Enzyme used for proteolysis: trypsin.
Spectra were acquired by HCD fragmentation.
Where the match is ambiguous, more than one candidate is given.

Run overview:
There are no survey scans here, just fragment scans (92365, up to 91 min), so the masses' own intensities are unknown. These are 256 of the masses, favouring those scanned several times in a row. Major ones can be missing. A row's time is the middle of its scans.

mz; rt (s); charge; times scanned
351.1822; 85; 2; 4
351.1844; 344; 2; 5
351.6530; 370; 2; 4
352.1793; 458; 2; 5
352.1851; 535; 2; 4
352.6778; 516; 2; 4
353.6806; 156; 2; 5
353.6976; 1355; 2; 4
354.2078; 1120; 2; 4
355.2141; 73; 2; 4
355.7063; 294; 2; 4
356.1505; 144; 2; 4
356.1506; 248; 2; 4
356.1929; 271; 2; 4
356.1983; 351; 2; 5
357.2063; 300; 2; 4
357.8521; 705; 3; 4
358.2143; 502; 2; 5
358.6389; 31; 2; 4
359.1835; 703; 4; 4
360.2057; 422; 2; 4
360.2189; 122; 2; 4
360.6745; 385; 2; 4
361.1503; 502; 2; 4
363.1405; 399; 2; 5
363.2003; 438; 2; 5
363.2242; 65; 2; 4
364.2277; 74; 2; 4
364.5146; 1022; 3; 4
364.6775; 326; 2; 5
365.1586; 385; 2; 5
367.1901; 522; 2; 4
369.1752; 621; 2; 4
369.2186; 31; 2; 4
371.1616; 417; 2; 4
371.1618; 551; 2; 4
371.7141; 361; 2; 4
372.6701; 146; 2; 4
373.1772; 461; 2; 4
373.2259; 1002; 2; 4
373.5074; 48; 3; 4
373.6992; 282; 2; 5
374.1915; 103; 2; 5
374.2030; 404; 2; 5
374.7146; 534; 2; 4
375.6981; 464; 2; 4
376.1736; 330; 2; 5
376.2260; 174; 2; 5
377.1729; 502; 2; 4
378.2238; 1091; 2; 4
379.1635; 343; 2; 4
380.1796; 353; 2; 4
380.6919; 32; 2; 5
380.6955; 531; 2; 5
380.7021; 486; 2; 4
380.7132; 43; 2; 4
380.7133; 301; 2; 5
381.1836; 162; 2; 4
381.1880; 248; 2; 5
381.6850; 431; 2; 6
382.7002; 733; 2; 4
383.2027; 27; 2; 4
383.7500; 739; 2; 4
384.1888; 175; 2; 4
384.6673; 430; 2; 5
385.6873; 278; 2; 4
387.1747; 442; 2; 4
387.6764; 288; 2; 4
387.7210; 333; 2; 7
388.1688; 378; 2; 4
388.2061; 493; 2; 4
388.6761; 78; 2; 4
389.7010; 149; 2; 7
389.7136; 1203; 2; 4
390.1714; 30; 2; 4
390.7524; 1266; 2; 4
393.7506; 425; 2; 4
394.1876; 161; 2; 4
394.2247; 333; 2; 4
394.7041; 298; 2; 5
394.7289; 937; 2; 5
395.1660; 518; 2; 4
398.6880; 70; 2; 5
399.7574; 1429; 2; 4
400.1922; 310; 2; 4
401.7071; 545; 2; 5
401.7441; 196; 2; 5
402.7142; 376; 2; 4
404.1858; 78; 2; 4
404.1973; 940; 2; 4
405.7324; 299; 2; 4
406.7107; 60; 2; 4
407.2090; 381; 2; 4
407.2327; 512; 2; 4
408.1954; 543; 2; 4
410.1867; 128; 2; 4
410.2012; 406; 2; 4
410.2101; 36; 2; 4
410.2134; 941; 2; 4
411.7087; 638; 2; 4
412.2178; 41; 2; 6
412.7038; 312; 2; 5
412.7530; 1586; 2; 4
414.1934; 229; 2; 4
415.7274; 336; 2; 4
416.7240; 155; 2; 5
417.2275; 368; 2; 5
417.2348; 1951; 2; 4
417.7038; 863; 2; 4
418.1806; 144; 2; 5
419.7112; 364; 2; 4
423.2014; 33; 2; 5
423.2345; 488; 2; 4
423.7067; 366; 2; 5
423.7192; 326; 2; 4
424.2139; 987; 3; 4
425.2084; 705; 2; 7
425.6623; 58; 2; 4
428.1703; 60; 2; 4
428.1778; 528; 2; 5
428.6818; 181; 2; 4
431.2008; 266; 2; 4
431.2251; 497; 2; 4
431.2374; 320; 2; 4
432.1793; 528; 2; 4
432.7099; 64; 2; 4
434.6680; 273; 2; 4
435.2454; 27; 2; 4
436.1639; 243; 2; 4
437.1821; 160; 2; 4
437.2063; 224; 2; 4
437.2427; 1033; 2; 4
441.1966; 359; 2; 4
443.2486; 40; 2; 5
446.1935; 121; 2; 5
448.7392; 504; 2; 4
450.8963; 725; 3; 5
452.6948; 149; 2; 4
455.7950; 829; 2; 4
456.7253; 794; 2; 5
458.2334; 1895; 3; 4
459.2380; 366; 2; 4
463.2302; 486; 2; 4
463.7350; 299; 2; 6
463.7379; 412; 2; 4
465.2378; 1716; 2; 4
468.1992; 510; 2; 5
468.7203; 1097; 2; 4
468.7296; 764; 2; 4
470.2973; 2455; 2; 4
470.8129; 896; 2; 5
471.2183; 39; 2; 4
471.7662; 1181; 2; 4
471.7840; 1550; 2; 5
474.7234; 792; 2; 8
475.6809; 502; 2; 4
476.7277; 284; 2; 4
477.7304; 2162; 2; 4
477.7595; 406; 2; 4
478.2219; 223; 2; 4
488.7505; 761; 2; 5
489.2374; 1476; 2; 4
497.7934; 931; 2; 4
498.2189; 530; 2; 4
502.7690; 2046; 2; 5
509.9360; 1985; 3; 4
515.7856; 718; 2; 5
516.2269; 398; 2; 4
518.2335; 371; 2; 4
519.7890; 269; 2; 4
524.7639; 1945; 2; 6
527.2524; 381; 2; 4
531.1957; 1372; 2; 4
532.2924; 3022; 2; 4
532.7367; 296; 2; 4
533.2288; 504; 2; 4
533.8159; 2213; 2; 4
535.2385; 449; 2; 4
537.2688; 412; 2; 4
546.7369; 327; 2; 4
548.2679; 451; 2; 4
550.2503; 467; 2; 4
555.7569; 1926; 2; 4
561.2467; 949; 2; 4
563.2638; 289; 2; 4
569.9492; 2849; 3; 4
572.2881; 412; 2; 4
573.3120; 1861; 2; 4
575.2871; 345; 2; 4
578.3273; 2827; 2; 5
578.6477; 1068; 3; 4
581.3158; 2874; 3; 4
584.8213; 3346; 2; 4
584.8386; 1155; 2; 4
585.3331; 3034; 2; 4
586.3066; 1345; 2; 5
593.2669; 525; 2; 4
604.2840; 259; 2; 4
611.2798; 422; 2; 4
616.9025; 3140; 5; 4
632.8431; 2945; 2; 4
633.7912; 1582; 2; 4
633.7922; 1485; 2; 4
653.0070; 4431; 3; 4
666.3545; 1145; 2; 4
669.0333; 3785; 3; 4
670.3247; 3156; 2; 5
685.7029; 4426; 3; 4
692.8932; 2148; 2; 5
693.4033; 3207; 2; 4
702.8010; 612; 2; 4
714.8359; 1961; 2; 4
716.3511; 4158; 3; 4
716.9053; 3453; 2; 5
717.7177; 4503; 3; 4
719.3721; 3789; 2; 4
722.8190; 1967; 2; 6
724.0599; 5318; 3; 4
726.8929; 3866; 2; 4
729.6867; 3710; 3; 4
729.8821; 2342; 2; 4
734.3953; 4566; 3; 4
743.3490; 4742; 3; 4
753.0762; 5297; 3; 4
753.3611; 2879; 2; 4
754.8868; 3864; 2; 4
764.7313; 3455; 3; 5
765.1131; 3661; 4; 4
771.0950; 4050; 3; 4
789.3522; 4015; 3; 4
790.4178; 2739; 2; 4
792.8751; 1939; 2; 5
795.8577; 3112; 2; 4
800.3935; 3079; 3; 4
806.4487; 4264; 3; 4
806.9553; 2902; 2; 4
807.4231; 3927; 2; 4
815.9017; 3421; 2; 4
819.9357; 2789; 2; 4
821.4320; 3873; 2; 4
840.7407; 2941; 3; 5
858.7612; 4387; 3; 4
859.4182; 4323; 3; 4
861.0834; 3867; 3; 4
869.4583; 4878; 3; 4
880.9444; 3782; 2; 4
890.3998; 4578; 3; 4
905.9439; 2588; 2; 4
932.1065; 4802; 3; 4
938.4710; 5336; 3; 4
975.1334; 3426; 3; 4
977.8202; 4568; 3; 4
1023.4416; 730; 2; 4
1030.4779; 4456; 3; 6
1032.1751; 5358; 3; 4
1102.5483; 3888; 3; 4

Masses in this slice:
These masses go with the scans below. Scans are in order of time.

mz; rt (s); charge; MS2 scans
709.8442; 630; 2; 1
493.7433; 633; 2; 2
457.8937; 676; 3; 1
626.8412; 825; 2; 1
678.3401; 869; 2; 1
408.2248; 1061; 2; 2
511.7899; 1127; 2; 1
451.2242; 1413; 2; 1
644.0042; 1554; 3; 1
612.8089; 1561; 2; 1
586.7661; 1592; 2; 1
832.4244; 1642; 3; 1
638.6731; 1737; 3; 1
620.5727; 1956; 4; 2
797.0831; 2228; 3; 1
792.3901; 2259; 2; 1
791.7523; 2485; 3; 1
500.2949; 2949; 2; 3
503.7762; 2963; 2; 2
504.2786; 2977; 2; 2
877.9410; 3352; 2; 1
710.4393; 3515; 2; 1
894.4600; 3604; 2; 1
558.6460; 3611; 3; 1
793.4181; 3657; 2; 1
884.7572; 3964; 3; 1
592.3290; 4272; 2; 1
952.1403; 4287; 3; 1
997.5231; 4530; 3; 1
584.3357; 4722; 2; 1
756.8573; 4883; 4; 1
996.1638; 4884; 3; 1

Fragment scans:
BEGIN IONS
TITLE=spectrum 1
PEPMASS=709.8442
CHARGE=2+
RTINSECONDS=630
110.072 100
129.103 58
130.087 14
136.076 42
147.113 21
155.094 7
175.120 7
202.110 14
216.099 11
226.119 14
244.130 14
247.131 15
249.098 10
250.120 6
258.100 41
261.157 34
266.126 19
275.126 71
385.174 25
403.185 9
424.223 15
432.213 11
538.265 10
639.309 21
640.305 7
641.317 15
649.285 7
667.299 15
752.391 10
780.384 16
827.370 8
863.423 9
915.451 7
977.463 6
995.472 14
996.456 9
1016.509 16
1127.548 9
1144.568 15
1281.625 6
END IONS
First choice: HHQTYITNYNK
How sure: 0.99
Ions assigned:
| m/z | ion |
|---|---|
| 147.113 | y1 |
| 261.157 | y2 |
| 424.223 | y3 |
| 538.265 | y4 |
| 639.309 | y5 |
| 752.391 | y6 |
| 915.451 | y7 |
| 1016.509 | y8 |
| 1144.568 | y9 |
| 1281.625 | y10 |
| 641.317 | y10 2+ |
| 275.126 | b2 |
| 403.185 | b3 |
| 667.299 | b5 |
| 780.384 | b6 |
| 995.472 | b8 |
| 129.103 | y1-H2O |
| 130.087 | y1-NH3 |
| 244.130 | y2-NH3 |
| 1127.548 | y9-NH3 |
| 385.174 | b3-H2O |
| 649.285 | b5-H2O |
| 863.423 | b7-H2O |
| 432.213 | b7-H2O 2+ |
| 977.463 | b8-H2O |
| 247.131 | a2 |
| 216.099 | internal TN |
| 266.126 | internal HQ |
| 110.072 | immonium H |
| 136.076 | immonium Y |

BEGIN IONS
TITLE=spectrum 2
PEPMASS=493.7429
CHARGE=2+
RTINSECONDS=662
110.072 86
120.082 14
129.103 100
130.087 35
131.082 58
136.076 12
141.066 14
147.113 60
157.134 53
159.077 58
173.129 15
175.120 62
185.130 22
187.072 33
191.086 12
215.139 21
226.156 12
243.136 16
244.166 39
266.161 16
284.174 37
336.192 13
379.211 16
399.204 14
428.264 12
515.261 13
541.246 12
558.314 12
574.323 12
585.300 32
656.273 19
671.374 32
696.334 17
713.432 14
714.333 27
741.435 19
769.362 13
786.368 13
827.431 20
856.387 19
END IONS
First choice: ADEPAVQEK
How sure: 0.75
Ions assigned:
| m/z | ion |
|---|---|
| 147.113 | y1 |
| 574.323 | y5 |
| 671.374 | y6 |
| 336.192 | y6 2+ |
| 187.072 | b2 |
| 129.103 | y1-H2O |
| 130.087 | y1-NH3 |
| 159.077 | a2 |

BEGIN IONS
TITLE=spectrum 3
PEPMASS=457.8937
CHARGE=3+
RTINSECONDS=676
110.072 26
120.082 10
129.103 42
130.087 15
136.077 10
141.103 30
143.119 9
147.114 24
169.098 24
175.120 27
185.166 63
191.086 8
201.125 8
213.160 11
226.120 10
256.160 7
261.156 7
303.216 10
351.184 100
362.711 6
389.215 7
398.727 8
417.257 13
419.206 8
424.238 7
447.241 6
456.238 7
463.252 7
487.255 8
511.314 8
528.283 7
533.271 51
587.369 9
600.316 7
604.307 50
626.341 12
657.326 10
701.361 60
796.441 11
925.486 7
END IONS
First choice: M[Oxidation]AEVEGLDAHKR
How sure: 0.99
Ions assigned:
| m/z | ion |
|---|---|
| 175.120 | y1 |
| 303.216 | y2 |
| 511.314 | y4 |
| 256.160 | y4 2+ |
| 626.341 | y5 |
| 796.441 | y7 |
| 398.727 | y7 2+ |
| 925.486 | y8 |
| 463.252 | y8 2+ |
| 604.307 | y11-NH3 2+ |
| 191.086 | a2 |
| 110.072 | immonium H |
Likely also present: VIPAGSAGGGK/2 at m/z 457.26, with y1 147.114, b2 213.160, y3 261.156, y5 389.215, y7 533.271, y9 701.361

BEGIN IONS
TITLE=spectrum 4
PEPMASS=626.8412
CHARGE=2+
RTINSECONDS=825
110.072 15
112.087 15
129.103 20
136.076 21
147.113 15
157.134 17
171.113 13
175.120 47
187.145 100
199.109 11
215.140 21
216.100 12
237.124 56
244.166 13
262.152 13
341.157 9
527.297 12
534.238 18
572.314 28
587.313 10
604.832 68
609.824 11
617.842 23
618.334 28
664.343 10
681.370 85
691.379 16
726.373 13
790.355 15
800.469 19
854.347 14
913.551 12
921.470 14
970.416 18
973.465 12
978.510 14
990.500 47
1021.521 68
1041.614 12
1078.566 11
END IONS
First choice: TLGGSRPGPPTGR
How sure: 0.90
Ions assigned:
| m/z | ion |
|---|---|
| 175.120 | y1 |
| 527.297 | y5 |
| 681.370 | y7 |
| 215.140 | b2 |
| 572.314 | b6 |
| 1078.566 | b12 |
| 664.343 | y7-NH3 |
| 1021.521 | y11-NH3 |
| 187.145 | a2 |
| 244.166 | a3 |
| 617.842 | precursor-H2O 2+ |
| 618.334 | precursor-NH3 2+ |
| 171.113 | internal LG |
| 199.109 | internal PT |
| 112.087 | immonium R-NH3 |

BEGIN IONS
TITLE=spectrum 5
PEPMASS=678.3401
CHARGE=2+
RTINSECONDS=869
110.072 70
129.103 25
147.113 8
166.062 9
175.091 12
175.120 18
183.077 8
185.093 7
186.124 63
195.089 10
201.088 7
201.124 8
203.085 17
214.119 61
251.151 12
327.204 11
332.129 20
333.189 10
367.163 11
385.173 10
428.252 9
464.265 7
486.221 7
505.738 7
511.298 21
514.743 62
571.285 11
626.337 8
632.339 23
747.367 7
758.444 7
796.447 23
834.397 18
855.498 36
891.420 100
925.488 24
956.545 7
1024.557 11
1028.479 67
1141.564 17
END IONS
Compared with scan 3, the neutral mass is about 15.99 Da lighter. Recurring here: scan 3's y1, y5, y7 and y8.
First choice: MAEVEGLDAHKR
How sure: 0.95
Ions assigned:
| m/z | ion |
|---|---|
| 175.120 | y1 |
| 626.337 | y5 |
| 796.447 | y7 |
| 925.488 | y8 |
| 1024.557 | y9 |
| 203.085 | b2 |
| 332.129 | b3 |
| 175.091 | a2 |
| 110.072 | immonium H |
Likely also present: NVIHGSDAVESAR/2 at m/z 677.84, with b2 214.119, b3 327.204, y3 333.189, b4 464.265, y6 632.339, y7 747.367, y8 834.397, y9 891.420, y10 1028.479, y11 1141.564

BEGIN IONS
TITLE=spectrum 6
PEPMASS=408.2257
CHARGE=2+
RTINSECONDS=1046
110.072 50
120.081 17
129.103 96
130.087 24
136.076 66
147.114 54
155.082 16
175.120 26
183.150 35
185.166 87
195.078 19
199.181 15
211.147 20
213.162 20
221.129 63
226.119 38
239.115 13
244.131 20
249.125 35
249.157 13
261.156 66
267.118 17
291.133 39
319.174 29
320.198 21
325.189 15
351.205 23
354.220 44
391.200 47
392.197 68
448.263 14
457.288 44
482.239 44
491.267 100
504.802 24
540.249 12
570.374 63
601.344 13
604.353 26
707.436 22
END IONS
First choice: NPLVMNK
How sure: 0.99
Ions assigned:
| m/z | ion |
|---|---|
| 147.114 | y1 |
| 261.156 | y2 |
| 392.197 | y3 |
| 491.267 | y4 |
| 604.353 | y5 |
| 351.205 | y6 2+ |
| 325.189 | b3 |
| 129.103 | y1-H2O |
| 130.087 | y1-NH3 |
| 244.131 | y2-NH3 |
| 195.078 | b2-NH3 |

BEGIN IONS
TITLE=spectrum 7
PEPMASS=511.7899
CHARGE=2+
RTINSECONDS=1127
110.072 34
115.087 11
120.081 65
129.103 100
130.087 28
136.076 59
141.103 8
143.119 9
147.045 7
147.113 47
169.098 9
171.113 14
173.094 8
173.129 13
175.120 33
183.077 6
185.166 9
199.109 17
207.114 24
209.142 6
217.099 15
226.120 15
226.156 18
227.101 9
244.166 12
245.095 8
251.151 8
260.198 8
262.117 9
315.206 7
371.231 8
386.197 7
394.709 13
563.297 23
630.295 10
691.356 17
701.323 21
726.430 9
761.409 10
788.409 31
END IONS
First choice: GAPAGAVVPQR
How sure: 0.90
Ions assigned:
| m/z | ion |
|---|---|
| 175.120 | y1 |
| 726.430 | y7 |
| 226.120 | b3 |

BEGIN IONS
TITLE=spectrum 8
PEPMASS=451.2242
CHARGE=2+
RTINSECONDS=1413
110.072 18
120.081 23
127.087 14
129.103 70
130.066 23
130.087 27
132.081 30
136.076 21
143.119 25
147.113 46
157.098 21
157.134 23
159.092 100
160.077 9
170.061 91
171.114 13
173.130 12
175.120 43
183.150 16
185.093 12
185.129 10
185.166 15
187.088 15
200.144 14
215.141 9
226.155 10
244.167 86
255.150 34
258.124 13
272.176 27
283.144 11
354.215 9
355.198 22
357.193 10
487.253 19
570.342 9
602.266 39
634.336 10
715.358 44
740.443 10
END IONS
First choice: WLDDQPK
How sure: 0.99
Ions assigned:
| m/z | ion |
|---|---|
| 147.113 | y1 |
| 244.167 | y2 |
| 487.253 | y4 |
| 129.103 | y1-H2O |
| 130.087 | y1-NH3 |
| 226.155 | y2-H2O |
| 354.215 | y3-H2O |
| 355.198 | y3-NH3 |
| 272.176 | a2 |
| 159.092 | immonium W |

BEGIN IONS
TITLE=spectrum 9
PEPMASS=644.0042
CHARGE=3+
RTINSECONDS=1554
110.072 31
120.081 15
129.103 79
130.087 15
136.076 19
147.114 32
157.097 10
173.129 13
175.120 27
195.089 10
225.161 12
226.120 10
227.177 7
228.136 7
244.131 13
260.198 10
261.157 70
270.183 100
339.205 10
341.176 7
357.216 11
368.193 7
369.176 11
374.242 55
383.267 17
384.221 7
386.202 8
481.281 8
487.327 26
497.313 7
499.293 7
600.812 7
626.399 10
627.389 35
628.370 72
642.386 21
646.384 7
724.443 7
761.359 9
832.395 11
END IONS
First choice: KVM[Oxidation]LLFGVGHASENQQR
How sure: 0.90
Ions assigned:
| m/z | ion |
|---|---|
| 175.120 | y1 |
| 761.359 | y6 |
| 832.395 | y7 |
| 481.281 | b9 2+ |
| 110.072 | immonium H |
| 120.081 | immonium F |

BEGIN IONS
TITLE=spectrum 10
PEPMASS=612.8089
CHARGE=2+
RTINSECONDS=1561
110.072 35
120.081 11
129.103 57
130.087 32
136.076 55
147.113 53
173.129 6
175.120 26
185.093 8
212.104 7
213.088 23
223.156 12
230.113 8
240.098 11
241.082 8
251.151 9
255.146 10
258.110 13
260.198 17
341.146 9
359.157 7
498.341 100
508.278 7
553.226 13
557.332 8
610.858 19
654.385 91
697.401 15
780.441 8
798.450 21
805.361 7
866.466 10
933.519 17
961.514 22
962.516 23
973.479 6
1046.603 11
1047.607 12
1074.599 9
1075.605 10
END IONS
First choice: QETPDPPEALK
How sure: 0.99
Ions assigned:
| m/z | ion |
|---|---|
| 147.113 | y1 |
| 260.198 | y2 |
| 557.332 | y5 |
| 654.385 | y6 |
| 866.466 | y8 |
| 258.110 | b2 |
| 359.157 | b3 |
| 129.103 | y1-H2O |
| 130.087 | y1-NH3 |
| 240.098 | b2-H2O |
| 241.082 | b2-NH3 |
| 341.146 | b3-H2O |
| 553.226 | b5-H2O |
| 230.113 | a2 |
| 508.278 | internal PPEAL |

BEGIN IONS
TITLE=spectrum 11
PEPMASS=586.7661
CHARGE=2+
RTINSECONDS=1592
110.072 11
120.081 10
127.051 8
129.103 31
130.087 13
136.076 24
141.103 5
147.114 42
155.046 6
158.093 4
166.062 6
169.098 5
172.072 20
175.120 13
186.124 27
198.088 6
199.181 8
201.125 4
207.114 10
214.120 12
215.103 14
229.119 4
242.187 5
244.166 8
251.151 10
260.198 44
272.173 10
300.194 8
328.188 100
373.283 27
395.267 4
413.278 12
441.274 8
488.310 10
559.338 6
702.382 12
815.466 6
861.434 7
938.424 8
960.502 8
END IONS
First choice: AYNDELEYR
How sure: 0.90
Ions assigned:
| m/z | ion |
|---|---|
| 175.120 | y1 |
| 938.424 | y7 |
| 158.093 | y1-NH3 |
| 207.114 | a2 |
| 136.076 | immonium Y |

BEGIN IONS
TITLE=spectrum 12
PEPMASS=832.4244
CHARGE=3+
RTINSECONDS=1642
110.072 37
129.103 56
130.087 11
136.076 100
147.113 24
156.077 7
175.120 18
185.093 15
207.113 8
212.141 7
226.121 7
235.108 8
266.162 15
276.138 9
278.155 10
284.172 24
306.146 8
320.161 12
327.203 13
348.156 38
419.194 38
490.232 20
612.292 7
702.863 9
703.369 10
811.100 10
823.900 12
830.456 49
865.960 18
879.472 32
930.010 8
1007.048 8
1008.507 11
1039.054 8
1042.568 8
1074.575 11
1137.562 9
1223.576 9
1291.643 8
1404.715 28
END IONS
First choice: [Acetyl]-AAYAAM[Oxidation]KPTKPGLEEPQEQIHK
How sure: 0.99
Ions assigned:
| m/z | ion |
|---|---|
| 147.113 | y1 |
| 284.172 | y2 |
| 879.472 | y7 |
| 1008.507 | y8 |
| 1137.562 | y9 |
| 1404.715 | y12 |
| 702.863 | y12 2+ |
| 865.960 | y15 2+ |
| 930.010 | y16 2+ |
| 1039.054 | y18 2+ |
| 1074.575 | y19 2+ |
| 185.093 | b2 |
| 348.156 | b3 |
| 419.194 | b4 |
| 490.232 | b5 |
| 129.103 | y1-H2O |
| 130.087 | y1-NH3 |
| 266.162 | y2-H2O |
| 1007.048 | y18-CH4SO 2+ |
| 1042.568 | y19-CH4SO 2+ |
| 320.161 | a3 |
| 811.100 | precursor-CH4SO 3+ |
| 207.113 | internal AY-CO |
| 226.121 | internal PQ |
| 235.108 | internal AY |
| 276.138 | internal M[Oxidation]K |
| 306.146 | internal AYA |
| 327.203 | internal KPT |
| 110.072 | immonium H |
| 136.076 | immonium Y |
| 703.369 | y12 2+ isotope |

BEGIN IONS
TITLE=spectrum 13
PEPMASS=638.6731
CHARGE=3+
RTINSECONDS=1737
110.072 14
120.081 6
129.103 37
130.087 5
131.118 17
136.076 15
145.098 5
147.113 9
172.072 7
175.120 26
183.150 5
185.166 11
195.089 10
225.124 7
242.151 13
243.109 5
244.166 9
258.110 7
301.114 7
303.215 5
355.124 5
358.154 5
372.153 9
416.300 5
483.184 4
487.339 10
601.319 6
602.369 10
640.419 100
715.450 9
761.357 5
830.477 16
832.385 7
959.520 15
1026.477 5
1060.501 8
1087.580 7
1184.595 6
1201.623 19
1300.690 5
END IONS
Relative to scan 9, the neutral mass is about 15.99 Da lighter. Recurring here: scan 9's y1, y6 and y7.
First choice: KVMLLFGVGHASENQQR
How sure: 0.90
Ions assigned:
| m/z | ion |
|---|---|
| 175.120 | y1 |
| 761.357 | y6 |
| 832.385 | y7 |
| 1026.477 | y9 |
| 110.072 | immonium H |
| 120.081 | immonium F |
Likely also present: IQNGEAVNQEDIDALKR/3 at m/z 638.33, with b2 242.151, y2 303.215, y3 416.300, y6 715.450, y7 830.477, y8 959.520, y9 1087.580, y10 1201.623, y11 1300.690

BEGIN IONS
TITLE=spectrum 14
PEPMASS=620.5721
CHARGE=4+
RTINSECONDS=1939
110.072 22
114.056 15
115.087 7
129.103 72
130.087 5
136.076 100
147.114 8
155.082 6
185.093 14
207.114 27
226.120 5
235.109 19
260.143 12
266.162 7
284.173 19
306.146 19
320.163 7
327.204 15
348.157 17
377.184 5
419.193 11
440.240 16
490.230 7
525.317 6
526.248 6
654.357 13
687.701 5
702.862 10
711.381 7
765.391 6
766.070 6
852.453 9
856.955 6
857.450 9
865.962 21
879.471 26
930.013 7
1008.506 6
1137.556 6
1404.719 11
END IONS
Relative to scan 12, the neutral mass is about 15.99 Da lighter. Recurring here: scan 12's y1, y2, y7, y9, y12, y12 2+, y15 2+ and y16 2+.
First choice: [Acetyl]-AAYAAMKPTKPGLEEPQEQIHK
How sure: 0.99
Ions assigned:
| m/z | ion |
|---|---|
| 147.114 | y1 |
| 284.173 | y2 |
| 525.317 | y4 |
| 654.357 | y5 |
| 879.471 | y7 |
| 440.240 | y7 2+ |
| 1137.556 | y9 |
| 1404.719 | y12 |
| 702.862 | y12 2+ |
| 865.962 | y15 2+ |
| 930.013 | y16 2+ |
| 687.701 | y18 3+ |
| 711.381 | y19 3+ |
| 114.056 | b1 |
| 185.093 | b2 |
| 348.157 | b3 |
| 419.193 | b4 |
| 490.230 | b5 |
| 129.103 | y1-H2O |
| 130.087 | y1-NH3 |
| 266.162 | y2-H2O |
| 765.391 | y6-NH3 |
| 856.955 | y15-H2O 2+ |
| 857.450 | y15-NH3 2+ |
| 320.163 | a3 |
| 155.082 | internal PG |
| 207.114 | internal AY-CO |
| 226.120 | internal PQ |
| 235.109 | internal AY |
| 260.143 | internal MK |
| 306.146 | internal AYA |
| 327.204 | internal KPT |
| 377.184 | internal AYAA |
| 110.072 | immonium H |
| 136.076 | immonium Y |

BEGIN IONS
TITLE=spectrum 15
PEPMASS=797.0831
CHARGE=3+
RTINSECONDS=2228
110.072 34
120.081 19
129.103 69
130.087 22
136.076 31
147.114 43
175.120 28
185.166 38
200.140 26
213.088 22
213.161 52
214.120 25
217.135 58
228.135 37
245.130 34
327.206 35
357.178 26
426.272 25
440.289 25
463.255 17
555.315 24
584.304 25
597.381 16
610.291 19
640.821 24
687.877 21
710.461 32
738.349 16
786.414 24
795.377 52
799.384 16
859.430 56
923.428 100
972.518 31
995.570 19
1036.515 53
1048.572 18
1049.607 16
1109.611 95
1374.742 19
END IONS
First choice: KIGQVAIGGGGGNPFLGQQM[Oxidation]STQK
How sure: 0.90
Ions assigned:
| m/z | ion |
|---|---|
| 147.114 | y1 |
| 463.255 | y4 |
| 610.291 | y5 |
| 738.349 | y6 |
| 923.428 | y8 |
| 1036.515 | y9 |
| 640.821 | y11 2+ |
| 597.381 | b6 |
| 710.461 | b7 |
| 995.570 | b12 |
| 1109.611 | b13 |
| 555.315 | b13 2+ |
| 129.103 | y1-H2O |
| 130.087 | y1-NH3 |
| 859.430 | y8-CH4SO |
| 972.518 | y9-CH4SO |
| 228.135 | internal IGG |
| 120.081 | immonium F |

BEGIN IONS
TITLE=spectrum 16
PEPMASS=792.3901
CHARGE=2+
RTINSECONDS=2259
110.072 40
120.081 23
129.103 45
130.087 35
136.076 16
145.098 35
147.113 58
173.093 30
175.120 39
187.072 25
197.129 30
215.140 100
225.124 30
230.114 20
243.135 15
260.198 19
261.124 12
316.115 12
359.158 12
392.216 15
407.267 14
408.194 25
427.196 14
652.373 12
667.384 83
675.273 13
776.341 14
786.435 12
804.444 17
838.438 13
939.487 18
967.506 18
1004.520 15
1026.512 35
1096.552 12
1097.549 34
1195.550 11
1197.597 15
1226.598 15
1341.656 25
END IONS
First choice: ELGSTEYHPYFIK
How sure: 0.99
Ions assigned:
| m/z | ion |
|---|---|
| 147.113 | y1 |
| 260.198 | y2 |
| 407.267 | y3 |
| 667.384 | y5 |
| 804.444 | y6 |
| 967.506 | y7 |
| 1096.552 | y8 |
| 1197.597 | y9 |
| 1341.656 | y11 |
| 243.135 | b2 |
| 129.103 | y1-H2O |
| 130.087 | y1-NH3 |
| 225.124 | b2-H2O |
| 215.140 | a2 |
| 261.124 | internal PY |
| 408.194 | internal PYF |
| 110.072 | immonium H |
| 120.081 | immonium F |
| 136.076 | immonium Y |

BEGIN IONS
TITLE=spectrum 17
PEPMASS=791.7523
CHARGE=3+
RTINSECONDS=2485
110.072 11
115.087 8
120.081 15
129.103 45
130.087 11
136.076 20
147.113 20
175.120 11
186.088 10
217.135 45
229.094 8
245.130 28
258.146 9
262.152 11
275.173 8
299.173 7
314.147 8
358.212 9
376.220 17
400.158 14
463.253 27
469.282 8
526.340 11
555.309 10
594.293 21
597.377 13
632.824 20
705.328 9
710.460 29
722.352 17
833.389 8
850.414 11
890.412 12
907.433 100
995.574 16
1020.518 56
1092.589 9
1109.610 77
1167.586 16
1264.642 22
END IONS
Compared with scan 15, this peptide measures about 15.99 Da lighter. Recurring here: that scan's b6, b7, b12, b13, b13 2+, y1 and y4. Moved by the same mass, divided by the ion's charge: that scan's y5 to 594.293, y6 to 722.352, y8 to 907.433, y9 to 1020.518, y11 2+ to 632.824.
First choice: KIGQVAIGGGGGNPFLGQQMSTQK
How sure: 0.99
Ions assigned:
| m/z | ion |
|---|---|
| 147.113 | y1 |
| 275.173 | y2 |
| 376.220 | y3 |
| 463.253 | y4 |
| 594.293 | y5 |
| 722.352 | y6 |
| 850.414 | y7 |
| 907.433 | y8 |
| 1020.518 | y9 |
| 1167.586 | y10 |
| 1264.642 | y11 |
| 632.824 | y11 2+ |
| 526.340 | b5 |
| 597.377 | b6 |
| 710.460 | b7 |
| 995.574 | b12 |
| 1109.610 | b13 |
| 555.309 | b13 2+ |
| 129.103 | y1-H2O |
| 130.087 | y1-NH3 |
| 258.146 | y2-NH3 |
| 358.212 | y3-H2O |
| 705.328 | y6-NH3 |
| 833.389 | y7-NH3 |
| 890.412 | y8-NH3 |
| 1092.589 | b13-NH3 |
| 186.088 | internal GQ |
| 217.135 | internal PF-CO |
| 229.094 | internal GGN |
| 245.130 | internal PF |
| 299.173 | internal IGQ |
| 314.147 | internal GQQ |
| 120.081 | immonium F |

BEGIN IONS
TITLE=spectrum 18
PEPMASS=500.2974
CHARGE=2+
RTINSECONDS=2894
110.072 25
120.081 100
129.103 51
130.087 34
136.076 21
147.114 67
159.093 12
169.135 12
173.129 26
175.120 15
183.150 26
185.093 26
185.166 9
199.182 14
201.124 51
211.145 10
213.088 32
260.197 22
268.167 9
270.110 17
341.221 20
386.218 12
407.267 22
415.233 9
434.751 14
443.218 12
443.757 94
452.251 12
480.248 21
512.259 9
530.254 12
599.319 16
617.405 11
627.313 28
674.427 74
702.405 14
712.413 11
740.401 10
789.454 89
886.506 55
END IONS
First choice: IPDGPIFLK
How sure: 0.99
Ions assigned:
| m/z | ion |
|---|---|
| 147.114 | y1 |
| 260.197 | y2 |
| 407.267 | y3 |
| 617.405 | y5 |
| 674.427 | y6 |
| 789.454 | y7 |
| 886.506 | y8 |
| 443.757 | y8 2+ |
| 211.145 | b2 |
| 480.248 | b5 |
| 740.401 | b7 |
| 129.103 | y1-H2O |
| 130.087 | y1-NH3 |
| 434.751 | y8-H2O 2+ |
| 183.150 | a2 |
| 452.251 | a5 |
| 185.093 | internal PD-CO |
| 213.088 | internal PD |
| 268.167 | internal GPI |
| 270.110 | internal PDG |
| 415.233 | internal GPIF |
| 627.313 | internal PDGPIF |
| 120.081 | immonium F |

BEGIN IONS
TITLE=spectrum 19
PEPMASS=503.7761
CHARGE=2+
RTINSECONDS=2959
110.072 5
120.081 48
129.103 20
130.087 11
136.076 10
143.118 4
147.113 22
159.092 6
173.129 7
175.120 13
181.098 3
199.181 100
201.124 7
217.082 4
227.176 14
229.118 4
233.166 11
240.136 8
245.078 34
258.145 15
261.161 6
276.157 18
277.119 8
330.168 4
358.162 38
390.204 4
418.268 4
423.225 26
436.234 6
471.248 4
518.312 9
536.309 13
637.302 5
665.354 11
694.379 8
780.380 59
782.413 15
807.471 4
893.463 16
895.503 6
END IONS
First choice: LIDELFEK
How sure: 0.99
Ions assigned:
| m/z | ion |
|---|---|
| 147.113 | y1 |
| 276.157 | y2 |
| 423.225 | y3 |
| 536.309 | y4 |
| 665.354 | y5 |
| 780.380 | y6 |
| 893.463 | y7 |
| 227.176 | b2 |
| 471.248 | b4 |
| 129.103 | y1-H2O |
| 130.087 | y1-NH3 |
| 258.145 | y2-H2O |
| 199.181 | a2 |
| 201.124 | internal ID-CO |
| 217.082 | internal DE-CO |
| 229.118 | internal ID |
| 233.166 | internal LF-CO |
| 245.078 | internal DE |
| 261.161 | internal LF |
| 277.119 | internal FE |
| 358.162 | internal IDE |
| 390.204 | internal ELF |
| 120.081 | immonium F |

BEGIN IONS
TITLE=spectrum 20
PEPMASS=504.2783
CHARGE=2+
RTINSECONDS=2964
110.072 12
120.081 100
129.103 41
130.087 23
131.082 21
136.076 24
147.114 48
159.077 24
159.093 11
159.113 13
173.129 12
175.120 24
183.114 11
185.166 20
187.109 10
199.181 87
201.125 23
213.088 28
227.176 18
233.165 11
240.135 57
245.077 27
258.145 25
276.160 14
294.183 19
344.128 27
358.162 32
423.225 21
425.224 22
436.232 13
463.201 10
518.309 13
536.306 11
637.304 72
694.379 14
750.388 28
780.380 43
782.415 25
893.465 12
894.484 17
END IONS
First choice: LIDELFEK as its M+1 isotope
How sure: 0.99
Ions assigned:
| m/z | ion |
|---|---|
| 147.114 | y1 |
| 423.225 | y3 |
| 536.306 | y4 |
| 780.380 | y6 |
| 893.465 | y7 |
| 227.176 | b2 |
| 129.103 | y1-H2O |
| 130.087 | y1-NH3 |
| 258.145 | y2-H2O |
| 199.181 | a2 |
| 358.162 | internal IDE |
| 120.081 | immonium F |

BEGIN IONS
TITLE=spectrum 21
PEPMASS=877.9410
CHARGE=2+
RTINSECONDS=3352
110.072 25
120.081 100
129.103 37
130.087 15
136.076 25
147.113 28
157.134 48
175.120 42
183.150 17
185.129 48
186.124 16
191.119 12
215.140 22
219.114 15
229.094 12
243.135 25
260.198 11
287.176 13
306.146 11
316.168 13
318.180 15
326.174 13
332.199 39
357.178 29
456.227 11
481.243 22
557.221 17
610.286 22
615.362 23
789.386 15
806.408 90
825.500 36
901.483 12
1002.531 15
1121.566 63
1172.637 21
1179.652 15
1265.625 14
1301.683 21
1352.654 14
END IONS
First choice: AIFASGSPFAPVEYNGK
How sure: 0.99
Ions assigned:
| m/z | ion |
|---|---|
| 147.113 | y1 |
| 318.180 | y3 |
| 481.243 | y4 |
| 610.286 | y5 |
| 806.408 | y7 |
| 1121.566 | y10 |
| 1265.625 | y12 |
| 1352.654 | y13 |
| 185.129 | b2 |
| 332.199 | b3 |
| 129.103 | y1-H2O |
| 130.087 | y1-NH3 |
| 186.124 | y2-H2O |
| 789.386 | y7-NH3 |
| 157.134 | a2 |
| 191.119 | internal FA-CO |
| 219.114 | internal FA |
| 306.146 | internal FAS |
| 316.168 | internal PFA |
| 326.174 | internal PVE |
| 120.081 | immonium F |
| 136.076 | immonium Y |

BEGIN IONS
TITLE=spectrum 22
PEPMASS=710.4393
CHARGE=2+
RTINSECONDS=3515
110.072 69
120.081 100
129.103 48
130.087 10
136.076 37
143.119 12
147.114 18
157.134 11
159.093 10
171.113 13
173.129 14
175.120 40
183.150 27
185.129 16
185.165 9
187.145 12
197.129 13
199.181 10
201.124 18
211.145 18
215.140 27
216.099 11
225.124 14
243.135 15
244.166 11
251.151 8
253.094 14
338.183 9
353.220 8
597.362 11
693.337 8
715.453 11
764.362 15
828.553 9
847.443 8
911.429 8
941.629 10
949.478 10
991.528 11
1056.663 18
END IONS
First choice: LLHDLIVQSLLR
How sure: 0.90
Ions assigned:
| m/z | ion |
|---|---|
| 175.120 | y1 |
| 715.453 | y6 |
| 828.553 | y7 |
| 941.629 | y8 |
| 1056.663 | y9 |
| 597.362 | y10 2+ |
| 353.220 | b6 2+ |
| 199.181 | a2 |
| 110.072 | immonium H |

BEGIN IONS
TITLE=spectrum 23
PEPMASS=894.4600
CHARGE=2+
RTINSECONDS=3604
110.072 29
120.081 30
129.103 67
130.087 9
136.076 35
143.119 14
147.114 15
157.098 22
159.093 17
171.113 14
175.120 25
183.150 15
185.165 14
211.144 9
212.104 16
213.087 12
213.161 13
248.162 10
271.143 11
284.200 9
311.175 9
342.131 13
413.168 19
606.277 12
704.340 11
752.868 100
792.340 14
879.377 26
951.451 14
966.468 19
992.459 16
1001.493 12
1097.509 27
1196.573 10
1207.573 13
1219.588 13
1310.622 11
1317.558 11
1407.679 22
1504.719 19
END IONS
First choice: GLLPPNVMSFEQQTAR
How sure: 0.99
Ions assigned:
| m/z | ion |
|---|---|
| 175.120 | y1 |
| 966.468 | y8 |
| 1097.509 | y9 |
| 1196.573 | y10 |
| 1310.622 | y11 |
| 1407.679 | y12 |
| 704.340 | y12 2+ |
| 1504.719 | y13 |
| 752.868 | y13 2+ |
| 171.113 | b2 |
| 284.200 | b3 |
| 143.119 | a2 |
| 311.175 | internal PNV |
| 120.081 | immonium F |

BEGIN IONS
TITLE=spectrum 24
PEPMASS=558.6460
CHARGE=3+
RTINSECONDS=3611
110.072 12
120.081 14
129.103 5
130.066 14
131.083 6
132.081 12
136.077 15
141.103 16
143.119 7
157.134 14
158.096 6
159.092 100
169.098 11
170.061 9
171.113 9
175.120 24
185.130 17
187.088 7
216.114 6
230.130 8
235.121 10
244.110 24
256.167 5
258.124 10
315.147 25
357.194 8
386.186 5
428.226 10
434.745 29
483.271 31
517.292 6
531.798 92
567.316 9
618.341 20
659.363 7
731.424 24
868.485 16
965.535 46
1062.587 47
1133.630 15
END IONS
First choice: IGWAIAPPHLTWGVR
How sure: 0.99
Ions assigned:
| m/z | ion |
|---|---|
| 175.120 | y1 |
| 517.292 | y4 |
| 618.341 | y5 |
| 731.424 | y6 |
| 868.485 | y7 |
| 434.745 | y7 2+ |
| 965.535 | y8 |
| 483.271 | y8 2+ |
| 1062.587 | y9 |
| 531.798 | y9 2+ |
| 1133.630 | y10 |
| 567.316 | y10 2+ |
| 171.113 | b2 |
| 357.194 | b3 |
| 158.096 | y1-NH3 |
| 143.119 | a2 |
| 141.103 | internal AP-CO |
| 157.134 | internal AI-CO |
| 169.098 | internal AP |
| 185.130 | internal AI |
| 216.114 | internal GW-CO |
| 230.130 | internal WA-CO |
| 235.121 | internal PH |
| 244.110 | internal GW |
| 256.167 | internal AIA |
| 258.124 | internal WA |
| 315.147 | internal GWA |
| 110.072 | immonium H |
| 159.092 | immonium W |

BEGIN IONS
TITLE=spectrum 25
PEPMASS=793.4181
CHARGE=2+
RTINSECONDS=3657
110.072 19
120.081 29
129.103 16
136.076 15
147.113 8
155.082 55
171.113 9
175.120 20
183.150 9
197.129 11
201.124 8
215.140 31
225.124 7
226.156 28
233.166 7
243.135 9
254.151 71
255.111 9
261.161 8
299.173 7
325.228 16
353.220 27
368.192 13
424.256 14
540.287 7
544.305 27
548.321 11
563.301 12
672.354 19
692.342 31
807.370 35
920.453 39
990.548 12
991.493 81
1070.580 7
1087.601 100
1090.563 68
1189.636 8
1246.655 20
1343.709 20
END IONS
First choice: ELPGVVALDEGVMTR
How sure: 0.99
Ions assigned:
| m/z | ion |
|---|---|
| 175.120 | y1 |
| 563.301 | y5 |
| 692.342 | y6 |
| 807.370 | y7 |
| 920.453 | y8 |
| 991.493 | y9 |
| 1090.563 | y10 |
| 1189.636 | y11 |
| 1246.655 | y12 |
| 1343.709 | y13 |
| 672.354 | y13 2+ |
| 243.135 | b2 |
| 225.124 | b2-H2O |
| 215.140 | a2 |
| 155.082 | internal PG |
| 171.113 | internal VA |
| 254.151 | internal PGV |
| 353.220 | internal PGVV |
| 424.256 | internal PGVVA |

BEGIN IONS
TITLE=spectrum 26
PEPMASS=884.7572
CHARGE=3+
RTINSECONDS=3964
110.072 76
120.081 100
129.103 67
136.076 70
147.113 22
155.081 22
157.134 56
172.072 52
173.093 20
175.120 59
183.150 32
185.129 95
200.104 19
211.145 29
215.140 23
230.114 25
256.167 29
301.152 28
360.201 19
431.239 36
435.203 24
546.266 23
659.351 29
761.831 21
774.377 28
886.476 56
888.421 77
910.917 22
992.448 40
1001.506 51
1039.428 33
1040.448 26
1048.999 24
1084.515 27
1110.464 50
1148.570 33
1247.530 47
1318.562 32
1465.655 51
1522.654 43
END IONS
First choice: LAATQALYNALGFAHANFNNDMER
How sure: 0.99
Ions assigned:
| m/z | ion |
|---|---|
| 175.120 | y1 |
| 435.203 | y3 |
| 1039.428 | y8 |
| 1110.464 | y9 |
| 1247.530 | y10 |
| 1318.562 | y11 |
| 1465.655 | y12 |
| 1522.654 | y13 |
| 761.831 | y13 2+ |
| 910.917 | y16 2+ |
| 992.448 | y17 2+ |
| 1048.999 | y18 2+ |
| 1084.515 | y19 2+ |
| 185.129 | b2 |
| 256.167 | b3 |
| 157.134 | a2 |
| 155.081 | internal AT-H2O |
| 173.093 | internal AT |
| 200.104 | internal QA |
| 230.114 | internal TQ |
| 301.152 | internal ATQ |
| 110.072 | immonium H |
| 120.081 | immonium F |
| 136.076 | immonium Y |

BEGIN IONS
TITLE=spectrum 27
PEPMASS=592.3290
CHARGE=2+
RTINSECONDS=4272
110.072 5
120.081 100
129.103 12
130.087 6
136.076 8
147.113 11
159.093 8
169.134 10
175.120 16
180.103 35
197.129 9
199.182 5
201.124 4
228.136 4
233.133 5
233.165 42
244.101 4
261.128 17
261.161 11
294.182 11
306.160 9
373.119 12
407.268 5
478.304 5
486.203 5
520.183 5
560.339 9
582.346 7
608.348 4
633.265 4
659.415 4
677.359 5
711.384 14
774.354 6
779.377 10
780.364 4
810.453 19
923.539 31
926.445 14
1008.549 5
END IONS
First choice: LM[Oxidation]LVEFFLR
How sure: 0.99
Ions assigned:
| m/z | ion |
|---|---|
| 175.120 | y1 |
| 582.346 | y4 |
| 711.384 | y5 |
| 810.453 | y6 |
| 923.539 | y7 |
| 261.128 | b2 |
| 197.129 | b2-CH4SO |
| 233.133 | a2 |
| 233.165 | internal FL-CO |
| 261.161 | internal FL |
| 120.081 | immonium F |

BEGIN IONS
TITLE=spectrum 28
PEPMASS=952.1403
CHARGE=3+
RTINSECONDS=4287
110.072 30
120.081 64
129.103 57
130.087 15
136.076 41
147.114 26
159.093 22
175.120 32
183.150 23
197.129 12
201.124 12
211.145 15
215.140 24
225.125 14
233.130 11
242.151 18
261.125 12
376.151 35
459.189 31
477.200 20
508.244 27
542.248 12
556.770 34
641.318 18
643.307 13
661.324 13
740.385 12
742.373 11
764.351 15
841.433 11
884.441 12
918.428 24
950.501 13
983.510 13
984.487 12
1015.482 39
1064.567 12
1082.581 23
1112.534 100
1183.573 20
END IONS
First choice: IQTPTDEVVVPYDTLAPPPEDLDAMK
How sure: 0.90
Ions assigned:
| m/z | ion |
|---|---|
| 147.114 | y1 |
| 918.428 | y8 |
| 1015.482 | y9 |
| 508.244 | y9 2+ |
| 1112.534 | y10 |
| 556.770 | y10 2+ |
| 1183.573 | y11 |
| 242.151 | b2 |
| 884.441 | b8 |
| 983.510 | b9 |
| 1082.581 | b10 |
| 129.103 | y1-H2O |
| 130.087 | y1-NH3 |
| 261.125 | y2-NH3 |
| 225.125 | b2-NH3 |
| 1064.567 | b10-H2O |
| 197.129 | internal VP |
| 215.140 | internal TL |
| 376.151 | internal PYD |
| 477.200 | internal PYDT |
| 542.248 | internal PTDEV |
| 641.318 | internal PTDEVV |
| 661.324 | internal PYDTLA |
| 136.076 | immonium Y |

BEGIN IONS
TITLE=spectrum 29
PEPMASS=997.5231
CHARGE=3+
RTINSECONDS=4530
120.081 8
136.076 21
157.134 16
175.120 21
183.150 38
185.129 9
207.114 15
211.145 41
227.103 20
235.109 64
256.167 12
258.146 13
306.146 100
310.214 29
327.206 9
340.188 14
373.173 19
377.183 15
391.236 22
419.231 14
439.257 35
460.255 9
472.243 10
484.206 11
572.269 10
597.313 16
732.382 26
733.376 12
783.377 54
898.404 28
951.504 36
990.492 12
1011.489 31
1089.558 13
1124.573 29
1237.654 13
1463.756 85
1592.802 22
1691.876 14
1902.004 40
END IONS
First choice: YAAIAQDSGLVPIVEPEILLDGEHGIDR
How sure: 0.99
Ions assigned:
| m/z | ion |
|---|---|
| 175.120 | y1 |
| 460.255 | y4 |
| 597.313 | y5 |
| 783.377 | y7 |
| 898.404 | y8 |
| 1011.489 | y9 |
| 1124.573 | y10 |
| 1237.654 | y11 |
| 1463.756 | y13 |
| 732.382 | y13 2+ |
| 1592.802 | y14 |
| 1691.876 | y15 |
| 1902.004 | y17 |
| 951.504 | y17 2+ |
| 235.109 | b2 |
| 306.146 | b3 |
| 419.231 | b4 |
| 990.492 | b10 |
| 1089.558 | b11 |
| 207.114 | a2 |
| 391.236 | a4 |
| 157.134 | internal AI-CO |
| 183.150 | internal PI-CO |
| 185.129 | internal AI |
| 211.145 | internal PI |
| 227.103 | internal EP |
| 256.167 | internal AAI |
| 258.146 | internal SGL |
| 310.214 | internal LVP |
| 327.206 | internal AAIA |
| 340.188 | internal PEI |
| 373.173 | internal DSGL |
| 439.257 | internal PIVE |
| 136.076 | immonium Y |

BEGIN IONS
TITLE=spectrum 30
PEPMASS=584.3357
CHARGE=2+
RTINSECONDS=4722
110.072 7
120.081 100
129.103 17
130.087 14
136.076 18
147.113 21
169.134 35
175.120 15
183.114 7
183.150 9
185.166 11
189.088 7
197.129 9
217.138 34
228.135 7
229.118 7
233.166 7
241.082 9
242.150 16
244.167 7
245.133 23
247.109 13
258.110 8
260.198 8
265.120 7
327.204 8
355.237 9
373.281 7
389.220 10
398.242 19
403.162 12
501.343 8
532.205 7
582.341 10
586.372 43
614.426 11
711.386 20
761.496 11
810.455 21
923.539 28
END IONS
Relative to scan 27, the neutral mass is about 15.99 Da lighter. Shared peaks include that scan's y1, y4, y5, y6 and y7.
First choice: LMLVEFFLR
How sure: 0.99
Ions assigned:
| m/z | ion |
|---|---|
| 175.120 | y1 |
| 582.341 | y4 |
| 711.386 | y5 |
| 810.455 | y6 |
| 923.539 | y7 |
| 245.133 | b2 |
| 217.138 | a2 |
| 120.081 | immonium F |

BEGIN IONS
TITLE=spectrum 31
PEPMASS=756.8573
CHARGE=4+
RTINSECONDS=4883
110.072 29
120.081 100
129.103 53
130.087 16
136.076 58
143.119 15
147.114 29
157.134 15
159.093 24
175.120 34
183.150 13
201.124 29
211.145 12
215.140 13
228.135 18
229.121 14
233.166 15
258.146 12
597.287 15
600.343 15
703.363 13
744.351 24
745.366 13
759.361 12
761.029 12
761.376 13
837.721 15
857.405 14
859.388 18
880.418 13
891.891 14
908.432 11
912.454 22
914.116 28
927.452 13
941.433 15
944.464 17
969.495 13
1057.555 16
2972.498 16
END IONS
First choice: DGITKDEVATIVNTFPNQALDFYGAMR with a calcium ion in place of two protons (+37.947 Da) (unlocalised)
How sure: 0.40
Ions assigned:
| m/z | ion |
|---|---|
| 175.120 | y1 |
| 597.287 | y5 |
| 744.351 | y6 |
| 891.891 | y15 2+ |
| 941.433 | y16 2+ |
| 258.146 | b5 2+ |
| 759.361 | b7 |
| 912.454 | b9-NH3 |
| 120.081 | immonium F |
| 136.076 | immonium Y |

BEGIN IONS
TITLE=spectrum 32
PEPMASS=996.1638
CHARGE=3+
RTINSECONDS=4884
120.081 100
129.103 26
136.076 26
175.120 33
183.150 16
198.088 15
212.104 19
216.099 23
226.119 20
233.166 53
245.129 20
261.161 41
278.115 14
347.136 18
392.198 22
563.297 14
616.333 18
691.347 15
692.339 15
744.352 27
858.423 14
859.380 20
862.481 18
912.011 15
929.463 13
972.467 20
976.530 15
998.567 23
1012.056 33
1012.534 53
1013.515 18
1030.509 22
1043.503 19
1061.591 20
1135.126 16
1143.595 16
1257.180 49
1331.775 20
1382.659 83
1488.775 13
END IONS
First choice: DGITKDEVATIVNTFPNQALDFYGAMR
How sure: 0.90
Ions assigned:
| m/z | ion |
|---|---|
| 175.120 | y1 |
| 744.352 | y6 |
| 859.380 | y7 |
| 972.467 | y8 |
| 1043.503 | y9 |
| 1382.659 | y12 |
| 858.423 | b8 |
| 929.463 | b9 |
| 1030.509 | b10 |
| 1143.595 | b11 |
| 563.297 | b11-H2O 2+ |
| 120.081 | immonium F |
| 136.076 | immonium Y |

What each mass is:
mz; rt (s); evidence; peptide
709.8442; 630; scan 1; HHQTYITNYNK
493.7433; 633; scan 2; ADEPAVQEK (uncertain)
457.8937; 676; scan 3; M[Oxidation]AEVEGLDAHKR
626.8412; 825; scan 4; TLGGSRPGPPTGR
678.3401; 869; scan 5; MAEVEGLDAHKR
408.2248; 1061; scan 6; NPLVMNK
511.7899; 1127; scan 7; GAPAGAVVPQR
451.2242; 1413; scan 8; WLDDQPK
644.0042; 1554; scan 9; KVM[Oxidation]LLFGVGHASENQQR
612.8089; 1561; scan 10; QETPDPPEALK
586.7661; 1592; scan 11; AYNDELEYR
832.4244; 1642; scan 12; [Acetyl]-AAYAAM[Oxidation]KPTKPGLEEPQEQIHK
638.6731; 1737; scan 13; KVMLLFGVGHASENQQR
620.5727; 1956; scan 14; [Acetyl]-AAYAAMKPTKPGLEEPQEQIHK
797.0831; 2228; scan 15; KIGQVAIGGGGGNPFLGQQM[Oxidation]STQK
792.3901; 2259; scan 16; ELGSTEYHPYFIK
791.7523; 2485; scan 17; KIGQVAIGGGGGNPFLGQQMSTQK
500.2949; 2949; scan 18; IPDGPIFLK
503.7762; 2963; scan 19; LIDELFEK
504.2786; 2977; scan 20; LIDELFEK as its M+1 isotope
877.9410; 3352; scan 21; AIFASGSPFAPVEYNGK
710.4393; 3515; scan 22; LLHDLIVQSLLR
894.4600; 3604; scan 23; GLLPPNVMSFEQQTAR
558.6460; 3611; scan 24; IGWAIAPPHLTWGVR
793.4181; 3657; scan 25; ELPGVVALDEGVMTR
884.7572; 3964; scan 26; LAATQALYNALGFAHANFNNDMER
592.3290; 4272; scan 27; LM[Oxidation]LVEFFLR
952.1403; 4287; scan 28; IQTPTDEVVVPYDTLAPPPEDLDAMK
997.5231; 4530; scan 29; YAAIAQDSGLVPIVEPEILLDGEHGIDR
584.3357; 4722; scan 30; LMLVEFFLR
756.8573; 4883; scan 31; DGITKDEVATIVNTFPNQALDFYGAMR and a calcium ion in place of two protons (+37.947 Da), position not fixed by the fragments (only a guess)
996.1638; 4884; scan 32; DGITKDEVATIVNTFPNQALDFYGAMR